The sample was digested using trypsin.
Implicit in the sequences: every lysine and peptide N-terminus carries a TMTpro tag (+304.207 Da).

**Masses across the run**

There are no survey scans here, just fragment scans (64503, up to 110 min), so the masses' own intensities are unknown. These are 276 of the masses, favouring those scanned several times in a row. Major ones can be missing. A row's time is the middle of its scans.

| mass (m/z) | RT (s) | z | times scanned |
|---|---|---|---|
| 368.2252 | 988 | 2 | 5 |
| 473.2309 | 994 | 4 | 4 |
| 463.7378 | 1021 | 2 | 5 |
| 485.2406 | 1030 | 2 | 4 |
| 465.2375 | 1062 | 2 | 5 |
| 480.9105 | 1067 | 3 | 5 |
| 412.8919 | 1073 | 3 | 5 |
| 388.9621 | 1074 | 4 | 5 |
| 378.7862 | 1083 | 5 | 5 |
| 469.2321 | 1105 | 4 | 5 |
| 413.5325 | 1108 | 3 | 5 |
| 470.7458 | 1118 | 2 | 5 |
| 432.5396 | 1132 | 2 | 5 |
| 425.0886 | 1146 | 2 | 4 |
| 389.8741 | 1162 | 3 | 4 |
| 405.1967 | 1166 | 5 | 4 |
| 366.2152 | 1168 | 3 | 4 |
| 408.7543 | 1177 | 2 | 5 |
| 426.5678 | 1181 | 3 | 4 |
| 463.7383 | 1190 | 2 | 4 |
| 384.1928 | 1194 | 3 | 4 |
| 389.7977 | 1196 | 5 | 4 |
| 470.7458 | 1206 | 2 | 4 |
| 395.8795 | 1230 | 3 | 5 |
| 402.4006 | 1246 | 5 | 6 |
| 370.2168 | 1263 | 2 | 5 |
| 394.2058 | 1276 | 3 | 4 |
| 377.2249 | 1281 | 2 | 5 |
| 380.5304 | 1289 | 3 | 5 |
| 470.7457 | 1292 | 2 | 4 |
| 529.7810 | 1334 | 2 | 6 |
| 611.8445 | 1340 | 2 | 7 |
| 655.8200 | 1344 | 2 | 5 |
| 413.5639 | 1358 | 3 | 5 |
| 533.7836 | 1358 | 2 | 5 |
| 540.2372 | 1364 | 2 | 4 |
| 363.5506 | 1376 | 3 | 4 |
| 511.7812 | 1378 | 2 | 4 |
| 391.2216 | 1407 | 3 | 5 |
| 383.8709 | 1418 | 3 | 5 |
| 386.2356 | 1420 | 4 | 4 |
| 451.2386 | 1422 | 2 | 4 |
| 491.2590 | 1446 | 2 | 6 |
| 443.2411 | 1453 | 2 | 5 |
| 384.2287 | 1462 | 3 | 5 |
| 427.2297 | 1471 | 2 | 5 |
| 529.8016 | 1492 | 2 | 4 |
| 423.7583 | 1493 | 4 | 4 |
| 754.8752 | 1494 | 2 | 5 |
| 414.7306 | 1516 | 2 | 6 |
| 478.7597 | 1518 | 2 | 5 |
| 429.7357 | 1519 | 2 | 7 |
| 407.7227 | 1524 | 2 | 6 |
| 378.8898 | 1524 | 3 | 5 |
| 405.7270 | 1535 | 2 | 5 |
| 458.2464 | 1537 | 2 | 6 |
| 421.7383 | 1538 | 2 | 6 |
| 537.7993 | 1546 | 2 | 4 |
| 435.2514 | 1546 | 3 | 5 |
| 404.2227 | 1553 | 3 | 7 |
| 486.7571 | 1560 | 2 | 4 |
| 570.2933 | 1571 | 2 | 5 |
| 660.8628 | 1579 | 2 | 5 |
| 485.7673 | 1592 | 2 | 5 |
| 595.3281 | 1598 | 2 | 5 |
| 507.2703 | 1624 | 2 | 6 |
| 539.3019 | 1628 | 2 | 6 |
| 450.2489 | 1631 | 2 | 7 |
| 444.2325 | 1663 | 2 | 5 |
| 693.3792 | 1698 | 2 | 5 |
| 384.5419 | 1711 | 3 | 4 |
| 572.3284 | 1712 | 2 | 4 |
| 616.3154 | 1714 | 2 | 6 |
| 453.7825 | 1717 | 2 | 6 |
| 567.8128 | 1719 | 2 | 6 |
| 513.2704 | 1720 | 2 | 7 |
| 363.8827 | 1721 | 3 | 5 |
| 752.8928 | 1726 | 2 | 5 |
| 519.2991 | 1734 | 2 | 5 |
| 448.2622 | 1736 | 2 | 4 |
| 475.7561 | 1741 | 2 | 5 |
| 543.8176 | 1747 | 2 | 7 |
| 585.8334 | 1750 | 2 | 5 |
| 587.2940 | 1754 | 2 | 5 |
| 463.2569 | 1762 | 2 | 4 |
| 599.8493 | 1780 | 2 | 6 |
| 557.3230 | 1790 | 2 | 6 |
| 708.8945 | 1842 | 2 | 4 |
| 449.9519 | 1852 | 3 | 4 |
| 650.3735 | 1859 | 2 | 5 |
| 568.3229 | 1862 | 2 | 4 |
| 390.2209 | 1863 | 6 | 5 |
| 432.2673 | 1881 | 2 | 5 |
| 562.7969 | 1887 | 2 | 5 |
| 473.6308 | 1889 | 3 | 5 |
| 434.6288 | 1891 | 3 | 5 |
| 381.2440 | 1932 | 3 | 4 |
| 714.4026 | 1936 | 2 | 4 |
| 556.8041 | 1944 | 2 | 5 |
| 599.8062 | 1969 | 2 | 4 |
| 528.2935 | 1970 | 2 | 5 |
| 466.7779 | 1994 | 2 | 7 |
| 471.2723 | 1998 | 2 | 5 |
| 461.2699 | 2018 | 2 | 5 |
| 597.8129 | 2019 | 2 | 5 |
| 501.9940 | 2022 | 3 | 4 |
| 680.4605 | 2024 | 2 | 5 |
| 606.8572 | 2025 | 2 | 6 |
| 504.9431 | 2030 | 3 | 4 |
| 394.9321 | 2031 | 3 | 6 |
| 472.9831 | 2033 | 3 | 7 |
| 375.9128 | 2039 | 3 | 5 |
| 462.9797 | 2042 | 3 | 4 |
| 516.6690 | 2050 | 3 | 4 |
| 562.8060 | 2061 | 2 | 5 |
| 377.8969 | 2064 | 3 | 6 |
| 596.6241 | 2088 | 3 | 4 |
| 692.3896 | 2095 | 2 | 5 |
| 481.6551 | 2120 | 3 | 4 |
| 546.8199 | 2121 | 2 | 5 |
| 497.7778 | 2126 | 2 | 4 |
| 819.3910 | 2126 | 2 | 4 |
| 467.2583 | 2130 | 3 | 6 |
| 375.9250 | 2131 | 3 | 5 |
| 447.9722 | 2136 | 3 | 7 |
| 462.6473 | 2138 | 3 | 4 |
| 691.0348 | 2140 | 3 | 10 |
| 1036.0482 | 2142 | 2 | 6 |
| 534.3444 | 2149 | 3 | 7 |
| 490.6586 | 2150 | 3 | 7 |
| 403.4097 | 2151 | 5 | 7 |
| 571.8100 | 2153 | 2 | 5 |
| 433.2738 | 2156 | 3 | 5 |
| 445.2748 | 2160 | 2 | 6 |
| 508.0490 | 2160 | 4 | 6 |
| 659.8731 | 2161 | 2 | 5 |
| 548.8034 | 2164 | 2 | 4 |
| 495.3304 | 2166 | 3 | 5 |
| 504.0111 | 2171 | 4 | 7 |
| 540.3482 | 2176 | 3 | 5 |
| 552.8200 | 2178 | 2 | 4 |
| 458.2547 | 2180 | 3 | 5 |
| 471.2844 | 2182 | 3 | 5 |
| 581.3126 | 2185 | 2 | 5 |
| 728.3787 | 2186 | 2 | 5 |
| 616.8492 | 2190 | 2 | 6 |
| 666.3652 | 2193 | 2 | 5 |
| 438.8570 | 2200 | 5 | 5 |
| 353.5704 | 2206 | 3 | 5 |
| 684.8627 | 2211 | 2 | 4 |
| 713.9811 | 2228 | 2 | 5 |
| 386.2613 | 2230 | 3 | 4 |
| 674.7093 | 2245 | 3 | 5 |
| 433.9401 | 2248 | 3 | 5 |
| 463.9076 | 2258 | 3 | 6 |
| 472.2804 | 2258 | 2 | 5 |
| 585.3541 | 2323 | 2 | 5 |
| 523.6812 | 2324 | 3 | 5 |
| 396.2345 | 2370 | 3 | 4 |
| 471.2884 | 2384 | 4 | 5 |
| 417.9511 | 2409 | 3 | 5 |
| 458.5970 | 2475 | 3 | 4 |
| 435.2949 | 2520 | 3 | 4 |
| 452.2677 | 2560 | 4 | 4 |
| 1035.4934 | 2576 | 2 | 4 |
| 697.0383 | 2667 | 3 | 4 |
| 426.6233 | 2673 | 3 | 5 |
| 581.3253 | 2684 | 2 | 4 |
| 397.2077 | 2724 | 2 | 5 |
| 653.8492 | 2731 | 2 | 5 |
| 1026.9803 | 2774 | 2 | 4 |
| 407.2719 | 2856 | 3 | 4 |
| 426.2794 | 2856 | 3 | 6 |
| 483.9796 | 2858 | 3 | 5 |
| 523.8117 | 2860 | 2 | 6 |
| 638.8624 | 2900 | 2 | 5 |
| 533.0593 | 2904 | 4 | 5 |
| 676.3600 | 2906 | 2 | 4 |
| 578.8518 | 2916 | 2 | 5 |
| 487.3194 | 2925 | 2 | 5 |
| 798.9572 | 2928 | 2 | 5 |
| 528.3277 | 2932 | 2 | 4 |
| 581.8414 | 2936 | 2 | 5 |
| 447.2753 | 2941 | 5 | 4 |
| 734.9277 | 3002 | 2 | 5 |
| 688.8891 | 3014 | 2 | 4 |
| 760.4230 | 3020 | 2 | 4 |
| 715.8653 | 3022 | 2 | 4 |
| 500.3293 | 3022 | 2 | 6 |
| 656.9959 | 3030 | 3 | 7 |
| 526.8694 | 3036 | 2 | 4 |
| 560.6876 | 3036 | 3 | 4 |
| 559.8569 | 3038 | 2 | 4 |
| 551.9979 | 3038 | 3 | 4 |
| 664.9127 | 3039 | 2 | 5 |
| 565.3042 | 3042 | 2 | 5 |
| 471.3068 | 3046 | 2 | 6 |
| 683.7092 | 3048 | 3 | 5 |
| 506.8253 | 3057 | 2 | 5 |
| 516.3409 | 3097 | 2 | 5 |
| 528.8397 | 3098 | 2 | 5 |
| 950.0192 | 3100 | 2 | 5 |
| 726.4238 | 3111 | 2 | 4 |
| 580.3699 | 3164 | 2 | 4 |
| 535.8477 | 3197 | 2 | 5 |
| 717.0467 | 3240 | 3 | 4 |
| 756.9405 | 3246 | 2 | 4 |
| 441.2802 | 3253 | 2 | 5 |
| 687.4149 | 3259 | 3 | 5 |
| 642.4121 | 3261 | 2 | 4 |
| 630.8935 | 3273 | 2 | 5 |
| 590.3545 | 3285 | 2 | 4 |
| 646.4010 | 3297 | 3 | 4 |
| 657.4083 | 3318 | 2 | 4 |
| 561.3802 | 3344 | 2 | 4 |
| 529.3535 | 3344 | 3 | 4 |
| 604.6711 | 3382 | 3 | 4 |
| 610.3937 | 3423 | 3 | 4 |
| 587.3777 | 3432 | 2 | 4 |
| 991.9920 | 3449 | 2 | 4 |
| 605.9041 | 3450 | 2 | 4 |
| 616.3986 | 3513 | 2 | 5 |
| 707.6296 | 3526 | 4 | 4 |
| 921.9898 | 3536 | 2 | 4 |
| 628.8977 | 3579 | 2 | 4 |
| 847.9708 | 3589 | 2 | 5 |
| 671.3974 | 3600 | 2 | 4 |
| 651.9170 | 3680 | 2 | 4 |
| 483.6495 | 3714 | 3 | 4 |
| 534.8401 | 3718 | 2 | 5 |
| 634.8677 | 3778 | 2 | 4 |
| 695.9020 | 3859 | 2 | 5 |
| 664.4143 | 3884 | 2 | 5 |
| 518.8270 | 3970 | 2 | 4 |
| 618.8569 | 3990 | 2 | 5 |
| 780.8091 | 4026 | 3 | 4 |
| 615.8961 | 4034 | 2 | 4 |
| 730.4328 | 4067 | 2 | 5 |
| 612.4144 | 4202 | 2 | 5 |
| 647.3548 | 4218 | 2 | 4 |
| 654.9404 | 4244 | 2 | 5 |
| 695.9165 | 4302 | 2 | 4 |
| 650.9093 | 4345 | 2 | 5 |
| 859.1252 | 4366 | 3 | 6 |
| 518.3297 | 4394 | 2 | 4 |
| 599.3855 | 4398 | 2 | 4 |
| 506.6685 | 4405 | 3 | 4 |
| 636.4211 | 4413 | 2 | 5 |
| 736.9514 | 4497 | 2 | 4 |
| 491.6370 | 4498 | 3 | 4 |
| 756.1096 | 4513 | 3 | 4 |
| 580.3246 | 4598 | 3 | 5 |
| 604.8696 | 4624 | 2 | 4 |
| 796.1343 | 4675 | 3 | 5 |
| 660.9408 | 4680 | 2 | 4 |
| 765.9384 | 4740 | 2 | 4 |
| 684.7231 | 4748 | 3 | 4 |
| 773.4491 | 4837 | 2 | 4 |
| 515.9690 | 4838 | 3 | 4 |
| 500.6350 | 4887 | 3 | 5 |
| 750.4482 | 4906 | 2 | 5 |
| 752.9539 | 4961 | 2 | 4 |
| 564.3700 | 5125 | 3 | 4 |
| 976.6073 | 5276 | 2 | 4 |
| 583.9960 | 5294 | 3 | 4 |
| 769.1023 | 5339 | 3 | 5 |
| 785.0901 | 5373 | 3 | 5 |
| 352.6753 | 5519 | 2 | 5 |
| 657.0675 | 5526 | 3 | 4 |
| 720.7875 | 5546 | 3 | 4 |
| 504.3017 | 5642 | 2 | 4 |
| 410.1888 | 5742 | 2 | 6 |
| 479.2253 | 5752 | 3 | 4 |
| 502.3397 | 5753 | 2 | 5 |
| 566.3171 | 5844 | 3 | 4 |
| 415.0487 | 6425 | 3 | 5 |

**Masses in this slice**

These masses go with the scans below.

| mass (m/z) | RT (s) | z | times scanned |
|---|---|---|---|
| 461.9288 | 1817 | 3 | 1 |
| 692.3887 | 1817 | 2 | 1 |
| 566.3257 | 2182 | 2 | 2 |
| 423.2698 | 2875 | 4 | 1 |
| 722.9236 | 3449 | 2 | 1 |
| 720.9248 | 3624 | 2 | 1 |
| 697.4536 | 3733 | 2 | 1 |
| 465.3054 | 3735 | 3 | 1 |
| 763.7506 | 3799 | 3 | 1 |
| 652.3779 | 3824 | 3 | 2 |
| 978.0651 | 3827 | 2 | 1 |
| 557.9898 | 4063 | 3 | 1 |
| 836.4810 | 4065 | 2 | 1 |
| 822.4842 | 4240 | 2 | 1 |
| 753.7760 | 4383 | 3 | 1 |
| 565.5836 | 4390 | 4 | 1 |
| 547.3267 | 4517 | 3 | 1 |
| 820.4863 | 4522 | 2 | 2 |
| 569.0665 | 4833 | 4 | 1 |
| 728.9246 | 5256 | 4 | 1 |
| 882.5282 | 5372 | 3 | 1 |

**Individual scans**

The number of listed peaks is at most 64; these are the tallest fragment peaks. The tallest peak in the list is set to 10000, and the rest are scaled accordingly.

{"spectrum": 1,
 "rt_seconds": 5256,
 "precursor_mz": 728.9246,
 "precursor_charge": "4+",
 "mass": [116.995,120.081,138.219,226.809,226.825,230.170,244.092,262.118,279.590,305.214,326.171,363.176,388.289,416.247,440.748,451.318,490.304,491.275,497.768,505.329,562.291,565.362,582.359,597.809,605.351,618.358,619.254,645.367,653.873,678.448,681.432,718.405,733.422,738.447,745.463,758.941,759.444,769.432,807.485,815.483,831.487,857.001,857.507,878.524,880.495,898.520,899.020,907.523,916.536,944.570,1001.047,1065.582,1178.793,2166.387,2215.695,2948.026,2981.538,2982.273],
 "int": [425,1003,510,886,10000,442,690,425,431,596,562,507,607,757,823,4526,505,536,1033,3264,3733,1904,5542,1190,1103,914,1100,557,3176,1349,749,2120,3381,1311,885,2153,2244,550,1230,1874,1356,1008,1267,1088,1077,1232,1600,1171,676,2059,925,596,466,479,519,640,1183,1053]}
Peptide: GELNILPGHAPLITTLETGVMK, probability 99%
Identified fragments:
582.359 y2+
451.318 y1+
653.873 b10++
759.444 b12++ isotope
758.941 b12++
718.405 b4+
944.570 b6+
815.483 b13++
899.020 y14-H2O++
831.487 b5+
738.447 y4+
857.507 b14-H2O++ isotope
907.523 b15-H2O++
857.001 b14-H2O++
618.358 b9++
681.432 y3+
916.536 b15++
305.214 intact tag
645.367 b10-NH3++
491.275 b2+
363.176 int PGHA

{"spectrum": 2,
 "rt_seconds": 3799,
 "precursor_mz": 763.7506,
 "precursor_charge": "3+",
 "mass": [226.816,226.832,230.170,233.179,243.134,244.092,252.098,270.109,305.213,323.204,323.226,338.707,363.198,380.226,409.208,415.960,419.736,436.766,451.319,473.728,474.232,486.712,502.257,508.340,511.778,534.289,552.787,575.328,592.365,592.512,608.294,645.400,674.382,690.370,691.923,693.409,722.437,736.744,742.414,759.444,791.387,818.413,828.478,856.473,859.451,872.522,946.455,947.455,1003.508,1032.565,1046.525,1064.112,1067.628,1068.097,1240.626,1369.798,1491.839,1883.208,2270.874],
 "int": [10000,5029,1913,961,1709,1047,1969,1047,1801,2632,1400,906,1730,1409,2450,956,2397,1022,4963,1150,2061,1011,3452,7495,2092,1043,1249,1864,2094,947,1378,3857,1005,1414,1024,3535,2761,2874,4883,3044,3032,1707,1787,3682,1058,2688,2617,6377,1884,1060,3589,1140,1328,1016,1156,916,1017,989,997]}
Peptide: TSVTYM(+15.99)TEAILNHGK, probability 99%
Identified fragments:
508.340 y2+
451.319 y1+
742.414 y4-NH3+
645.400 y3+
856.473 b5+
693.409 b4+
759.444 y4+
872.522 y5+
323.204 y3++
592.365 b3+
1003.508 b6+
305.213 intact tag
828.478 a5+
380.226 y4++
436.766 y5++

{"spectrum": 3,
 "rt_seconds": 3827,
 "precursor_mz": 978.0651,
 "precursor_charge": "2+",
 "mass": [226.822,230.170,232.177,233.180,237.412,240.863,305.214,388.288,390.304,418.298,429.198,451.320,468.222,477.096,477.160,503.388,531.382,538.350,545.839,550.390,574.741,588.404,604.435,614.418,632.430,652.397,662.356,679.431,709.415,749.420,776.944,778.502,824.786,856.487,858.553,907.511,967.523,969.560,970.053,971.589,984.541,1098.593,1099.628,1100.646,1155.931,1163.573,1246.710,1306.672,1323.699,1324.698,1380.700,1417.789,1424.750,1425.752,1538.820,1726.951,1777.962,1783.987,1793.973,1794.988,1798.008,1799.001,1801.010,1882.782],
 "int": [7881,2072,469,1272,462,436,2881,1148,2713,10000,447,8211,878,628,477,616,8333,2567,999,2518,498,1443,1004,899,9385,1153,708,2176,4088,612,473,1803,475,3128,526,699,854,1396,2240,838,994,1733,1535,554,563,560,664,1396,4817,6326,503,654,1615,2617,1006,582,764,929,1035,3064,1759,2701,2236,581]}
Peptide: LITPQNQFGNSK, probability 99%
Identified fragments:
418.298 b1+
632.430 b3+
531.382 b2+
451.320 y1+
1324.698 y9+ isotope
1323.699 y9+
709.415 y4+
856.487 y5+
305.214 intact tag
390.304 a1+
1425.752 y10+ isotope
538.350 y2+
1098.593 y7+
1424.750 y10+
1099.628 b7+
969.560 p-NH3++
1306.672 y9-NH3+
652.397 y3+
604.435 a3+
984.541 y6+
614.418 b3-H2O+
468.222 int PQNQ
967.523 y6-NH3+
971.589 b6+
662.356 y9++
1246.710 b8+
1417.789 b10+
503.388 a2+

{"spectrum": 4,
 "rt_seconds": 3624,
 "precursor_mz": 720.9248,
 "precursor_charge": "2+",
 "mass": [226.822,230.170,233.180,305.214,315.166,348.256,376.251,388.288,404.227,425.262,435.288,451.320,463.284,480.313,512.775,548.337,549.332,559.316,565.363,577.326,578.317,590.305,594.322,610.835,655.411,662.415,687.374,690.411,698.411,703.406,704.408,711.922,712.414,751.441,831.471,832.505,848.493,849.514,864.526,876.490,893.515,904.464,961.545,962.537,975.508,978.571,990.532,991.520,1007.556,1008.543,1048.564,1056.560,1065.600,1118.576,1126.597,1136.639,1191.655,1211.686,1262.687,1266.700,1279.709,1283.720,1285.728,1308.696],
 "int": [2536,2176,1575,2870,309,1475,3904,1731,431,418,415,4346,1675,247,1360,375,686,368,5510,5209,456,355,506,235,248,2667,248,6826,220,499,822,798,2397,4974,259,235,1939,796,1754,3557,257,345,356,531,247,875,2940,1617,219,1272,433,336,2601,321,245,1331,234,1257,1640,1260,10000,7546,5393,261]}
Peptide: ASNLWNK, probability 99%
Identified fragments:
690.411 b4+
565.363 y2+
577.326 b3+
751.441 y3+
451.320 y1+
376.251 b1+
876.490 b5+
990.532 b6+
305.214 intact tag
662.415 a4+
1065.600 y6+
712.414 p-NH3++
848.493 a5+
864.526 y4+
463.284 b2+
348.256 a1+
978.571 y5+
711.922 p-H2O++
549.332 a3+
962.537 a6+
1048.564 y6-NH3+
435.288 a2+
548.337 y2-NH3+
559.316 b3-H2O+
961.545 y5-NH3+
315.166 int SNL

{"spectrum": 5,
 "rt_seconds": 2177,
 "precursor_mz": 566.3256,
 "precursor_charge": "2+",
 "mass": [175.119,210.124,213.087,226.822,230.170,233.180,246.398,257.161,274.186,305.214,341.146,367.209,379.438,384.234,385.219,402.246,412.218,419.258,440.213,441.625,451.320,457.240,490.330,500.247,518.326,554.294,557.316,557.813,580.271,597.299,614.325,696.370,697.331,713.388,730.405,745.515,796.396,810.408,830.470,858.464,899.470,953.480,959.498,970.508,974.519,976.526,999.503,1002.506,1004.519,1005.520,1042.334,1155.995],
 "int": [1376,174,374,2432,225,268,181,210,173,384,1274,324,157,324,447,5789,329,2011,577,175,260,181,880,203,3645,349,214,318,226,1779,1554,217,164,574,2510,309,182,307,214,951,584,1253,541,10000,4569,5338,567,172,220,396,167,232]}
Peptide: NVPDQVR, probability 98%
Identified fragments:
402.246 y3+
518.326 b2+
730.405 b4+
419.258 b1+
597.299 y5-NH3+
614.325 y5+
175.119 y1+
341.146 int PDQ
858.464 b5+
490.330 a2+
440.213 int VPDQ
713.388 y6+
385.219 y3-NH3+
305.214 intact tag
213.087 int PD
384.234 y3-H2O+
557.813 p-NH3++
696.370 y6-NH3+
557.316 p-H2O++
830.470 a5+
257.161 y2-NH3+
500.247 y4-NH3+
274.186 y2+

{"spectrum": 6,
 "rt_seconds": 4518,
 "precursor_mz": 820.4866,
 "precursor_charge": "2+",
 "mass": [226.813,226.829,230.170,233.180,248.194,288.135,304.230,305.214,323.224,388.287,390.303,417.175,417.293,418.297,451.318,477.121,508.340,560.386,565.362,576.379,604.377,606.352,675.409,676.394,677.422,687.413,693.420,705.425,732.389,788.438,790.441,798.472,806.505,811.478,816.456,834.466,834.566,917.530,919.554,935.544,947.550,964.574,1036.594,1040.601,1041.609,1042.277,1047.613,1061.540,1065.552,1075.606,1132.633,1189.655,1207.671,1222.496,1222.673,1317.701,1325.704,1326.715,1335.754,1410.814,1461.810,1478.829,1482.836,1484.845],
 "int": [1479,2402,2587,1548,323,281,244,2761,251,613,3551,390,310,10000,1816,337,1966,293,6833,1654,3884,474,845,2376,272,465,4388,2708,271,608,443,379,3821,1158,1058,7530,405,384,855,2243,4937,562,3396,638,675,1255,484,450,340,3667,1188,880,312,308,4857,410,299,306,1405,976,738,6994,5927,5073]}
Peptide: LWTEIQGGK, probability 99%
Identified fragments:
418.297 b1+
834.466 b4+
565.362 y3+
947.550 b5+
1222.673 y8+
693.420 y4+
604.377 b2+
806.505 y5+
1075.606 b6+
390.303 a1+
1036.594 y7+
305.214 intact tag
705.425 b3+
676.394 y4-NH3+
935.544 y6+
508.340 y2+
451.318 y1+
576.379 a2+
1132.633 b7+
811.478 p-H2O++
816.456 b4-H2O+
1189.655 b8+
919.554 a5+
675.409 y4-H2O+
1047.613 a6+
687.413 b3-H2O+
417.175 int WTE
917.530 y6-H2O+
288.135 int WT
677.422 a3+

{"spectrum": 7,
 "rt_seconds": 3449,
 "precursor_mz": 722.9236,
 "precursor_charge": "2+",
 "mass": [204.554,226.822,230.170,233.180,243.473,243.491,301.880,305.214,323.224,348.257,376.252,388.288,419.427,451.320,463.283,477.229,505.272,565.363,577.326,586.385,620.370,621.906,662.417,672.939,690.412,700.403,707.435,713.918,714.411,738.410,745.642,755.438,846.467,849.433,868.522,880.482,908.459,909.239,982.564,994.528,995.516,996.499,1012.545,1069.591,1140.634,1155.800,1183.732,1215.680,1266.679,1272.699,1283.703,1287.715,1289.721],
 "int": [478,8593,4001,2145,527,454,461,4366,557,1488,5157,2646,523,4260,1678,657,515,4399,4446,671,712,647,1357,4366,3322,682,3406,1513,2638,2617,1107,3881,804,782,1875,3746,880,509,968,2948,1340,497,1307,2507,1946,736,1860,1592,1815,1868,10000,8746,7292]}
Against scan 4, the neutral mass is about 4.00 Da heavier. The peaks in common include that scan's b1+, b2+, b3+, b4+, y1+ and y2+. Shifted by that mass: that scan's b5+ to 880.482, b6+ to 994.528, y3+ to 755.438, y4+ to 868.522, y5+ to 982.564.
Peptide: ASNLW(+3.99)NK, probability 90%
Identified fragments:
376.252 b1+
577.326 b3+
565.363 y2+
305.214 intact tag
451.320 y1+
755.438 y3+
880.482 b5+
690.412 b4+
994.528 b6+
714.411 p-NH3++
738.410 y3-NH3+
1069.591 y6+
868.522 y4+
463.283 b2+
713.918 p-H2O++
348.257 a1+
662.417 a4+
982.564 y5+

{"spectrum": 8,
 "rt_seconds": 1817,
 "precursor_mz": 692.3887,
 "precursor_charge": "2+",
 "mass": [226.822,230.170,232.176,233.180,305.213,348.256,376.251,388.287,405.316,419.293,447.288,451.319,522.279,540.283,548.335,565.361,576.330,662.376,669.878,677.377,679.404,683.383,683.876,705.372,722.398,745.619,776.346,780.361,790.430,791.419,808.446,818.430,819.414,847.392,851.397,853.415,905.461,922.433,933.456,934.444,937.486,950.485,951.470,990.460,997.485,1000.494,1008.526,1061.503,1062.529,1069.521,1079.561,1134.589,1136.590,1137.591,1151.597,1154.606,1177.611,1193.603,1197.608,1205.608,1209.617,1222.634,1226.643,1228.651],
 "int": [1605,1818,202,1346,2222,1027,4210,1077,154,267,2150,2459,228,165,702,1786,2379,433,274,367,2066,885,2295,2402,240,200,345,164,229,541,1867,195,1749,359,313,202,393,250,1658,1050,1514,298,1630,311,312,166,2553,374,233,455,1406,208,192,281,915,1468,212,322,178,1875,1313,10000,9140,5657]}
Peptide: AAEENNK, probability 99%
Identified fragments:
376.251 b1+
1008.526 y6+
451.319 y1+
705.372 b4+
576.330 b3+
683.876 p-NH3++
305.213 intact tag
447.288 b2+
679.404 y3+
808.446 y4+
565.361 y2+
819.414 b5+
933.456 b6+
937.486 y5+
348.256 a1+
683.383 p-H2O++
548.335 a3+
791.419 y4-NH3+
662.376 y3-NH3+
905.461 a6+
677.377 a4+
419.293 a2+
790.430 y4-H2O+

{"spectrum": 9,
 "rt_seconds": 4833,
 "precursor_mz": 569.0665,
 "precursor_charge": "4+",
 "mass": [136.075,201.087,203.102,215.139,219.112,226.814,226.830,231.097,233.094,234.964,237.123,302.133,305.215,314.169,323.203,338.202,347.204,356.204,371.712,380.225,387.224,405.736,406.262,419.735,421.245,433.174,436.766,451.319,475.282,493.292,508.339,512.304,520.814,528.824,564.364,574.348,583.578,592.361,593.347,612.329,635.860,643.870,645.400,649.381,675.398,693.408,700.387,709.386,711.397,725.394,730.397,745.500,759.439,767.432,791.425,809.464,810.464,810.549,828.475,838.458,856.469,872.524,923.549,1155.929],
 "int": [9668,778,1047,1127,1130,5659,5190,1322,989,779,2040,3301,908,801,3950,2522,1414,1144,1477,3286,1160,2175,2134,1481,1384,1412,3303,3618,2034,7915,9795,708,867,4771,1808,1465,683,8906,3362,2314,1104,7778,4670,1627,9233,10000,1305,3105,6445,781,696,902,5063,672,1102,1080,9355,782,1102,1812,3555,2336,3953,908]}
Compared with scan 2, this peptide measures about 15.99 Da lighter. The peaks in common include that scan's y1+, y2+, y3+, y3++, y4+, y4++, y5+ and y5++.
Peptide: TSVTYMTEAILNHGK, probability 99%
Identified fragments:
693.408 b4+
508.339 y2+
136.075 imm(Y)
675.398 b4-H2O+
592.361 b3+
493.292 b2+
643.870 y9++
759.439 y4+
528.824 y7++
645.400 y3+
323.203 y3++
451.319 y1+
856.469 b5+
593.347 y8++
436.766 y5++
302.133 int TEA
380.225 y4++
709.386 y10++
872.524 y5+
406.262 b1+
475.282 b2-H2O+
838.458 b5-H2O+
564.364 a3+
371.712 y4-NH3++
574.348 b3-H2O+
433.174 int MTEA
231.097 int TE
700.387 y10-H2O++
828.475 a5+
203.102 int TE-CO
233.094 int MT
305.215 intact tag
314.169 int EAI
201.087 int EA

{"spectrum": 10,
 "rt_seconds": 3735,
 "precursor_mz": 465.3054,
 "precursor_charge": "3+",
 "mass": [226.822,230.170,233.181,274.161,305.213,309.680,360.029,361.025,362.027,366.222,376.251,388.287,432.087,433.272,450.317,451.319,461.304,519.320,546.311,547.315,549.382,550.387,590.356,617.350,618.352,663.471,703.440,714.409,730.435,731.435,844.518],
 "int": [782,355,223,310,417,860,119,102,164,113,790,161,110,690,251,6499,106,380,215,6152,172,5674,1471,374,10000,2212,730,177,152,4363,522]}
Peptide: AGNALLVK, probability 99%
Identified fragments:
618.352 b4+
451.319 y1+
547.315 b3+
550.387 y2+
731.435 b5+
663.471 y3+
590.356 a4+
376.251 b1+
703.440 a5+
433.272 b2+
844.518 b6+
305.213 intact tag
519.320 a3+
714.409 b5-NH3+

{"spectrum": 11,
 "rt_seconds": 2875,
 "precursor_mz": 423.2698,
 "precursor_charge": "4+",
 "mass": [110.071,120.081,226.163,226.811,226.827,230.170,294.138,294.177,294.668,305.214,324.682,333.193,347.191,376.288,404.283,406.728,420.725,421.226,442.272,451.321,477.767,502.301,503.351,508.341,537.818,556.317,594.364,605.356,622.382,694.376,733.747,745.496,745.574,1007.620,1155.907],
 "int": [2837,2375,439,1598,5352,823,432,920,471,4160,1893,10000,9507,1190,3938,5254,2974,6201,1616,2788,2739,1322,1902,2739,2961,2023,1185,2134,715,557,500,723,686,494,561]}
Peptide: VVIAGRPNAGK, probability 95%
Identified fragments:
305.214 intact tag
404.283 b1+
537.818 y8++
451.321 y1+
508.341 y2+
503.351 b2+
502.301 y7++
376.288 a1+
594.364 y9++
226.163 y1++

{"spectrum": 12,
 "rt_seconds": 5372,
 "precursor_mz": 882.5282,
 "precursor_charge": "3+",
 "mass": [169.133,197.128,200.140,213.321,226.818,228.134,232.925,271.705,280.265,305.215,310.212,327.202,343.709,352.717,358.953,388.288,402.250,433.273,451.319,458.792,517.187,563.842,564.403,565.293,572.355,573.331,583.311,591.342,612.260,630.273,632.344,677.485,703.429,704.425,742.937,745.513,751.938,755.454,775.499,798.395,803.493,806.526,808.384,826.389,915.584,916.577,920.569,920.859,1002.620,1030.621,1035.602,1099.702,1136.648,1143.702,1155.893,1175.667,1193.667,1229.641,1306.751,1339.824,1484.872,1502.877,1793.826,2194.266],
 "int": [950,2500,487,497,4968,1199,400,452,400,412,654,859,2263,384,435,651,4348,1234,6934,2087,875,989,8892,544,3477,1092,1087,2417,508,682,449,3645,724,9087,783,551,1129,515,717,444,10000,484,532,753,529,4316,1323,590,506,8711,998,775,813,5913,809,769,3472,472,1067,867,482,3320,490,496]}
Peptide: QGTLVLNIPVIGTDNEILK, probability 99%
Identified fragments:
803.493 b5+
704.425 b4+
564.403 y2+
1030.621 b7+
451.319 y1+
1143.702 b8+
916.577 b6+
677.485 y3+
1193.667 y8+
1502.877 y11+
197.128 int PV
591.342 b3+
920.569 y5+
433.273 b1+
228.134 int LN
751.938 y11++
573.331 b3-H2O+
583.311 int PVIGTD
1306.751 y9+
1035.602 y6+
169.133 int PV-CO
1339.824 b10+
327.202 int VLN
1136.648 y7+
742.937 y11-H2O++
1175.667 y8-H2O+
775.499 a5+
310.212 int IPV
1002.620 a7+
200.140 int LN-CO
806.526 y4+
1484.872 y11-H2O+
305.215 intact tag

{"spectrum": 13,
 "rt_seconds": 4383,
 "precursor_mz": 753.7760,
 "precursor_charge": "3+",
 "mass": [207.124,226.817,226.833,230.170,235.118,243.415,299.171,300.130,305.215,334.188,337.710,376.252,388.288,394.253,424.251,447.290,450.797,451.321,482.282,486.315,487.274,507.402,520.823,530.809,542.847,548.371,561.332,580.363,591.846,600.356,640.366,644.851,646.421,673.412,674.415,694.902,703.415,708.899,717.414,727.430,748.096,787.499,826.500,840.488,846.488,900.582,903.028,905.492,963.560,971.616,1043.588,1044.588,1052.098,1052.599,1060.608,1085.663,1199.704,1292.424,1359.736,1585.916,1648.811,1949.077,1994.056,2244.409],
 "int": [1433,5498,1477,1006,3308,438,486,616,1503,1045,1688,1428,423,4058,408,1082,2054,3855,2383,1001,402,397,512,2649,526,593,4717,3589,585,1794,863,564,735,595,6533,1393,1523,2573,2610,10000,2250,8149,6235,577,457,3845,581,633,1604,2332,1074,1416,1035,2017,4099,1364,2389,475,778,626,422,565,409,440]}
Peptide: AANILIANNPHVFEK, probability 99%
Identified fragments:
727.430 y3+
787.499 b5+
674.415 b4+
826.500 y4+
561.332 b3+
1060.608 y6+
451.321 y1+
900.582 b6+
580.363 y2+
235.118 int PH
530.809 y6++
717.414 b11++
708.899 b11-NH3++
1199.704 b9+
482.282 y5++
971.616 b7+
748.096 p-NH3+++
963.560 y5+
305.215 intact tag
207.124 int PH-CO
376.252 b1+
1085.663 b8+
447.290 b2+
1043.588 y6-NH3+
334.188 int PHV
1359.736 y9+
646.421 a4+
1585.916 y11+
300.130 int ANN
840.488 b13++
644.851 y8++
299.171 int ANI

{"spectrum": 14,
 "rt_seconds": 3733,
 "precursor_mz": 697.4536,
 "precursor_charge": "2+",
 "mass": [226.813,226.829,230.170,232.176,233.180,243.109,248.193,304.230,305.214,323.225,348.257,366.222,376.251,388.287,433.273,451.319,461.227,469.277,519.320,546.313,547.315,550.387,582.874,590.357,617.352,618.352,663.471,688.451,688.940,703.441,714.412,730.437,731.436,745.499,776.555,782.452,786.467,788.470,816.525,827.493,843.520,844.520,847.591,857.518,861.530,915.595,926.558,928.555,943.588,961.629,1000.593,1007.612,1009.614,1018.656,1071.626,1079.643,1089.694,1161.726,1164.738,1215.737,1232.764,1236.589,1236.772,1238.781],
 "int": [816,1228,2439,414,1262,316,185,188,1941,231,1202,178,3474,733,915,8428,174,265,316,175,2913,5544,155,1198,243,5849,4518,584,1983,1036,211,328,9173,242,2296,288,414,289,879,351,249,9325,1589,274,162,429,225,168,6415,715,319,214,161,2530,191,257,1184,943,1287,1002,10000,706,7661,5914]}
The same neutral mass as scan 10, in a different charge state and at about the same time. The peaks in common include that scan's b2+, b3+, b4+, b5+, b6+, y1+, y2+ and y3+.
Peptide: AGNALLVK, probability 99%
Identified fragments:
844.520 b6+
731.436 b5+
451.319 y1+
943.588 b7+
618.352 b4+
550.387 y2+
663.471 y3+
376.251 b1+
547.315 b3+
1018.656 y7+
776.555 y4+
688.940 p-NH3++
305.214 intact tag
847.591 y5+
348.257 a1+
590.357 a4+
703.441 a5+
433.273 b2+
816.525 a6+
961.629 y6+
688.451 p-H2O++
915.595 a7+
827.493 b6-NH3+
519.320 a3+
243.109 int GNA
926.558 b7-NH3+
714.412 b5-NH3+

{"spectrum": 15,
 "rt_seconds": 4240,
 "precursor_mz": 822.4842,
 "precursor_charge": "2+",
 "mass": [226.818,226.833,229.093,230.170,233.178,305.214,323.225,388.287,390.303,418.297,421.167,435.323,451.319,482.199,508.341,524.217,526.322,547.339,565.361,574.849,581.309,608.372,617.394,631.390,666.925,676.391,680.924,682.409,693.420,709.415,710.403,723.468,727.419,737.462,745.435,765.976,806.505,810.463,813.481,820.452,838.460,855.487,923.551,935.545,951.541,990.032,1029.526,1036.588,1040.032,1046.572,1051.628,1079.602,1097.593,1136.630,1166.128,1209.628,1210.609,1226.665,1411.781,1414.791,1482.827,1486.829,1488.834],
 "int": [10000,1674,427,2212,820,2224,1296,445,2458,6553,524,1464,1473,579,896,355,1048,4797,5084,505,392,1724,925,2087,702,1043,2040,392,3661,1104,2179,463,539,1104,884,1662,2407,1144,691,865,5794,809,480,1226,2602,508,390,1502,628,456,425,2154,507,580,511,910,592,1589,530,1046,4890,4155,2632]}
Relative to scan 6, the neutral mass is about 4.00 Da heavier. Recurring here: that scan's b1+, y1+, y2+, y3+, y4+, y5+, y6+ and y7+. Shifted by that mass: that scan's b2+ to 608.372, b3+ to 709.415, b4+ to 838.460, b5+ to 951.541, b6+ to 1079.602.
Peptide: LW(+3.99)TEIQGGK, probability 90%
Identified fragments:
418.297 b1+
838.460 b4+
565.361 y3+
693.420 y4+
951.541 b5+
390.303 a1+
806.505 y5+
305.214 intact tag
1079.602 b6+
608.372 b2+
1226.665 y8+
1036.588 y7+
451.319 y1+
935.545 y6+
810.463 a4+
709.415 b3+
676.391 y4-NH3+
1209.628 y8-NH3+
508.341 y2+
820.452 b4-H2O+
813.481 p-H2O++
1136.630 b7+
923.551 a5+

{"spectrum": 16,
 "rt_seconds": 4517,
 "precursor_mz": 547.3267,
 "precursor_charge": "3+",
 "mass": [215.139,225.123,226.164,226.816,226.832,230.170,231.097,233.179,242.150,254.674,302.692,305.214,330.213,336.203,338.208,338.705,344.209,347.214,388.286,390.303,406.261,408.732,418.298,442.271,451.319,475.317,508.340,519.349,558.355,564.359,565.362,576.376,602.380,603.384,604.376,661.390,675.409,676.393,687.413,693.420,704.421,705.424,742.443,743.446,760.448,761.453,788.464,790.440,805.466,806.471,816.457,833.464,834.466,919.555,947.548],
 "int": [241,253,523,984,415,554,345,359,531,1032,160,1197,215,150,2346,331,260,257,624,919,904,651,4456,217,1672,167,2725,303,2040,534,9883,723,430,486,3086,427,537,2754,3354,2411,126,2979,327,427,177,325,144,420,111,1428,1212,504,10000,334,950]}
Same neutral mass as scan 6, in a different charge state and at about the same time. The peaks in common include scan 6's b2+, b3+, b4+, b5+, y1+, y2+, y3+ and y4+.
Peptide: LWTEIQGGK, probability 99%
Identified fragments:
834.466 b4+
565.362 y3+
418.298 b1+
687.413 b3-H2O+
604.376 b2+
705.424 b3+
676.393 y4-NH3+
508.340 y2+
693.420 y4+
451.319 y1+
806.471 a4+
816.457 b4-H2O+
305.214 intact tag
254.674 y2++
947.548 b5+
390.303 a1+
576.376 a2+
675.409 y4-H2O+
242.150 int IQ
226.164 y1++
231.097 int TE
919.555 a5+
347.214 y4++

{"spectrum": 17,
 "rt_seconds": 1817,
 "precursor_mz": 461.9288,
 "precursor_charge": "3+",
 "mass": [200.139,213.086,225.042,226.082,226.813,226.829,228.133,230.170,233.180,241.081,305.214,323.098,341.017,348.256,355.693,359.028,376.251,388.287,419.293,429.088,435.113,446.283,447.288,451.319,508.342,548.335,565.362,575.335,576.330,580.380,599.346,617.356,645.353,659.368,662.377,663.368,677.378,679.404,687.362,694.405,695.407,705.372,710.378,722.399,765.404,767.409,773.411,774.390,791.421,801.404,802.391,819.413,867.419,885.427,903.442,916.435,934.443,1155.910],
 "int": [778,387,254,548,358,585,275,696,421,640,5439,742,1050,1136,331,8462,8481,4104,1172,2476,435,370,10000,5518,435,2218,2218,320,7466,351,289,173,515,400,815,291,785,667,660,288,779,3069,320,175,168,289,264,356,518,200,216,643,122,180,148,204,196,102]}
The same neutral mass as scan 8, at another charge and at about the same time. The peaks in common include that scan's b1+, b2+, b3+, b4+, b5+, y1+, y2+ and y3+.
Peptide: AAEENNK, probability 99%
Identified fragments:
447.288 b2+
376.251 b1+
576.330 b3+
451.319 y1+
305.214 intact tag
705.372 b4+
548.335 a3+
565.362 y2+
419.293 a2+
348.256 a1+
662.377 y3-NH3+
677.378 a4+
679.404 y3+
687.362 b4-H2O+
819.413 b5+
791.421 y4-NH3+
802.391 b5-NH3+
916.435 b6-NH3+
801.404 b5-H2O+

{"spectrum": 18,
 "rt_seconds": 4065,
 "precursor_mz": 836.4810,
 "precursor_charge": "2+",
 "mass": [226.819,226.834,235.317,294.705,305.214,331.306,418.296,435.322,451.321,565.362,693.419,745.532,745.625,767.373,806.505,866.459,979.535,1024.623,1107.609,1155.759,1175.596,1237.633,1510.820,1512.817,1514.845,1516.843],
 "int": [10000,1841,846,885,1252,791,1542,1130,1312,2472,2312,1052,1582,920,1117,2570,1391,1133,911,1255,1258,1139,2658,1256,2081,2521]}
Relative to scan 6, the neutral mass is about 31.99 Da heavier. Shared peaks include scan 6's b1+, y1+, y3+, y4+ and y5+. Moved by the same mass: that scan's b4+ to 866.459, b5+ to 979.535, b6+ to 1107.609.
Peptide: LW(+31.99)TEIQGGK, probability 85%
Identified fragments:
866.459 b4+
565.362 y3+
693.419 y4+
418.296 b1+
979.535 b5+
451.321 y1+
305.214 intact tag
1237.633 y8-NH3+
806.505 y5+
1107.609 b6+

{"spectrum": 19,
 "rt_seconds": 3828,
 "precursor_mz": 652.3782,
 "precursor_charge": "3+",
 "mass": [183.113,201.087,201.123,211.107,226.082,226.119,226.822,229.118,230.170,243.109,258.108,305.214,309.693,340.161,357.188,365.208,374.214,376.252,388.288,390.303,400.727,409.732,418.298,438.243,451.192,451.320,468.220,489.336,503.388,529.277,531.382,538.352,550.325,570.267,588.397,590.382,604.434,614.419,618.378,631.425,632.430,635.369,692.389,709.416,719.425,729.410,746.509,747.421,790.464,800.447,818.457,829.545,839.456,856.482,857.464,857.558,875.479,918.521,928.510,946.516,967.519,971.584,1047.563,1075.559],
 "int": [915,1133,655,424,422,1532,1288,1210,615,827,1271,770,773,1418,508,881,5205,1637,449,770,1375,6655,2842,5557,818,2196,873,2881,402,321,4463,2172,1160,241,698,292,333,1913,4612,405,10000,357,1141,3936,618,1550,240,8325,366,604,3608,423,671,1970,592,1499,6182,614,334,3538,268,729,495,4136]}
Same neutral mass as scan 3, in a different charge state and at about the same time. Recurring here: that scan's b1+, b2+, b3+, b6+, y1+, y2+, y4+ and y5+.
Peptide: LITPQNQFGNSK, probability 99%
Identified fragments:
632.430 b3+
531.382 b2+
709.416 y4+
418.298 b1+
451.320 y1+
538.352 y2+
856.482 y5+
614.419 b3-H2O+
340.161 int PQN
692.389 y4-NH3+
468.220 int PQNQ
305.214 intact tag
390.303 a1+
971.584 b6+
839.456 y5-NH3+
503.388 a2+
635.369 y3-NH3+
604.434 a3+
967.519 y6-NH3+

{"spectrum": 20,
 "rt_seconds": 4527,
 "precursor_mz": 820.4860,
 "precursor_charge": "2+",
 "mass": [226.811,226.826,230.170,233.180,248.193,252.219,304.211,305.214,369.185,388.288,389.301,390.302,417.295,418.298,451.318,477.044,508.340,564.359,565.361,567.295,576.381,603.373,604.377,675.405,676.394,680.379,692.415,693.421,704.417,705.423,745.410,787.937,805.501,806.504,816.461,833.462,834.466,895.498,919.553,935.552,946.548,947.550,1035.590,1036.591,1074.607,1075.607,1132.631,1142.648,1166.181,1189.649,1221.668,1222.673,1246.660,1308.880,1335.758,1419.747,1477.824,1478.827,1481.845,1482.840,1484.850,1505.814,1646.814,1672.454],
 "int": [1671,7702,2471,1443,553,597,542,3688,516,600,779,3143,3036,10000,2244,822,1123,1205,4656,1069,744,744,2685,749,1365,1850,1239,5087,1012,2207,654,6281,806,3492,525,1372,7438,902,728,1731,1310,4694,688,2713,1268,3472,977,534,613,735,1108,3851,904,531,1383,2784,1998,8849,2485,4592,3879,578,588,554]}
Same neutral mass as scan 16, at another charge and at about the same time. Shared peaks include scan 16's b2+, b3+, b4+, b5+, y1+, y2+, y3+ and y4+.
Peptide: LWTEIQGGK, probability 99%
Identified fragments:
418.298 b1+
834.466 b4+
693.421 y4+
947.550 b5+
565.361 y3+
1222.673 y8+
305.214 intact tag
806.504 y5+
1075.607 b6+
390.302 a1+
1036.591 y7+
604.377 b2+
451.318 y1+
705.423 b3+
935.552 y6+
676.394 y4-NH3+
508.340 y2+
1132.631 b7+
675.405 y4-H2O+
576.381 a2+
1189.649 b8+
919.553 a5+
816.461 b4-H2O+

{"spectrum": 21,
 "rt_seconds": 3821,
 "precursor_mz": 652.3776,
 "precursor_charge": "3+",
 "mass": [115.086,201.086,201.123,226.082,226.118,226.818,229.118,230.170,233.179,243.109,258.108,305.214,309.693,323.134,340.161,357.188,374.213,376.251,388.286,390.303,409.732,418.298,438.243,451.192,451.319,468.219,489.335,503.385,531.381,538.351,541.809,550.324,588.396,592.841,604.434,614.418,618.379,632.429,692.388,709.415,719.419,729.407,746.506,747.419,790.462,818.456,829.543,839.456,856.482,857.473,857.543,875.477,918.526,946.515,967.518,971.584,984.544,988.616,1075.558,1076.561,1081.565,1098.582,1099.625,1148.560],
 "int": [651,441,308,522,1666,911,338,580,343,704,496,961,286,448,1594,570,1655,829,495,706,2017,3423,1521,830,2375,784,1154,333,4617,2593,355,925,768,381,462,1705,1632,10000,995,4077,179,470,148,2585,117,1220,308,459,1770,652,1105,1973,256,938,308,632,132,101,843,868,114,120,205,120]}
The same precursor as scan 19 and at about the same time. The peaks in common include that scan's b1+, b2+, b3+, b6+, y1+, y2+, y4+ and y5+.
Peptide: LITPQNQFGNSK, probability 99%
Identified fragments:
632.429 b3+
531.381 b2+
709.415 y4+
418.298 b1+
538.351 y2+
451.319 y1+
856.482 y5+
614.418 b3-H2O+
226.118 int PQ
340.161 int PQN
857.543 b5+
692.388 y4-NH3+
305.214 intact tag
468.219 int PQNQ
390.303 a1+
243.109 int QN
971.584 b6+
604.434 a3+
839.456 y5-NH3+
503.385 a2+
829.543 a5+
967.518 y6-NH3+
984.544 y6+
1098.582 y7+
1081.565 y7-NH3+

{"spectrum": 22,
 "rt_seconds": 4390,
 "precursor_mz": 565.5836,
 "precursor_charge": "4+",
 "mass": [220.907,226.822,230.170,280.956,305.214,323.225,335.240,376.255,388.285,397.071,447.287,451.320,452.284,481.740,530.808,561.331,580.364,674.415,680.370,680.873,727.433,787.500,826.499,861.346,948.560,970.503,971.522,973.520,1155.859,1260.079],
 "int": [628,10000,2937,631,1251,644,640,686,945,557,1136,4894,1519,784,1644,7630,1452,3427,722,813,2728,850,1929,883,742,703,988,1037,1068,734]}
Same neutral mass as scan 13, in a different charge state and at about the same time. Shared peaks include scan 13's b3+, b4+, b5+, y1+, y2+, y3+, y4+ and y6++.
Peptide: AANILIANNPHVFEK, probability 99%
Identified fragments:
561.331 b3+
451.320 y1+
674.415 b4+
727.433 y3+
826.499 y4+
530.808 y6++
580.364 y2+
305.214 intact tag
447.287 b2+
787.500 b5+
680.873 y9++ isotope
680.370 y9++
376.255 b1+

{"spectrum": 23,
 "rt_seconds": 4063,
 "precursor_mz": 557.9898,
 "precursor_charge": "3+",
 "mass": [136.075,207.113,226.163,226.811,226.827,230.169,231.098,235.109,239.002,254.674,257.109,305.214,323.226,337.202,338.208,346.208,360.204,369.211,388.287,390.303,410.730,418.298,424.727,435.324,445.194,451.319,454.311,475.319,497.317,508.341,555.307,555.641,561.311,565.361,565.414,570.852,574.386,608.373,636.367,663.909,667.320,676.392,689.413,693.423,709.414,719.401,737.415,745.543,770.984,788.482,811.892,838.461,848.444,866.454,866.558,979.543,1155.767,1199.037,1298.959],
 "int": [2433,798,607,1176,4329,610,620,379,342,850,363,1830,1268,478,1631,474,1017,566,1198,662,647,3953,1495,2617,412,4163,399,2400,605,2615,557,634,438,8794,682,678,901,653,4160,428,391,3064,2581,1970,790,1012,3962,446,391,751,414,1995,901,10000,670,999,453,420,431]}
Same neutral mass as scan 18, at another charge and at about the same time. The peaks in common include that scan's b1+, b4+, b5+, y1+, y3+ and y4+.
Peptide: LW(+31.99)TEIQGGK, probability 90%
Identified fragments:
866.454 b4+
565.361 y3+
451.319 y1+
636.367 b2+
737.415 b3+
418.298 b1+
676.392 y4-NH3+
508.341 y2+
838.461 a4+
693.423 y4+
305.214 intact tag
719.401 b3-H2O+
979.543 b5+
848.444 b4-H2O+
254.674 y2++
709.414 a3+
390.303 a1+
608.373 a2+
231.098 int TE
226.163 y1++

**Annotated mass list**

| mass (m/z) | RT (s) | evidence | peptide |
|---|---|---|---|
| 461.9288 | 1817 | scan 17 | AAEENNK |
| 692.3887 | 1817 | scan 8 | AAEENNK |
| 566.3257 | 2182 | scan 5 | NVPDQVR |
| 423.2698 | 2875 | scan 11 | VVIAGRPNAGK |
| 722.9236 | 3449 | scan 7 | ASNLW(+3.99)NK |
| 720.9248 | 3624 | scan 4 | ASNLWNK |
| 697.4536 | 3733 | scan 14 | AGNALLVK |
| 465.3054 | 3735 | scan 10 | AGNALLVK |
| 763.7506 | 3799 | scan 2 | TSVTYM(+15.99)TEAILNHGK |
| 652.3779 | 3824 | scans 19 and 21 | LITPQNQFGNSK |
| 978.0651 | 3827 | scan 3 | LITPQNQFGNSK |
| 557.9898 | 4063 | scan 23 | LW(+31.99)TEIQGGK |
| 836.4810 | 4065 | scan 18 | LW(+31.99)TEIQGGK |
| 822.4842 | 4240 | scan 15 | LW(+3.99)TEIQGGK |
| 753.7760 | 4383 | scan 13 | AANILIANNPHVFEK |
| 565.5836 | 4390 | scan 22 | AANILIANNPHVFEK |
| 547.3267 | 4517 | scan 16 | LWTEIQGGK |
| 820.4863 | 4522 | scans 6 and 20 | LWTEIQGGK |
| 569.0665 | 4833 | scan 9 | TSVTYMTEAILNHGK |
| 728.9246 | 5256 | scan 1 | GELNILPGHAPLITTLETGVMK |
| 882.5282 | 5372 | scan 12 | QGTLVLNIPVIGTDNEILK |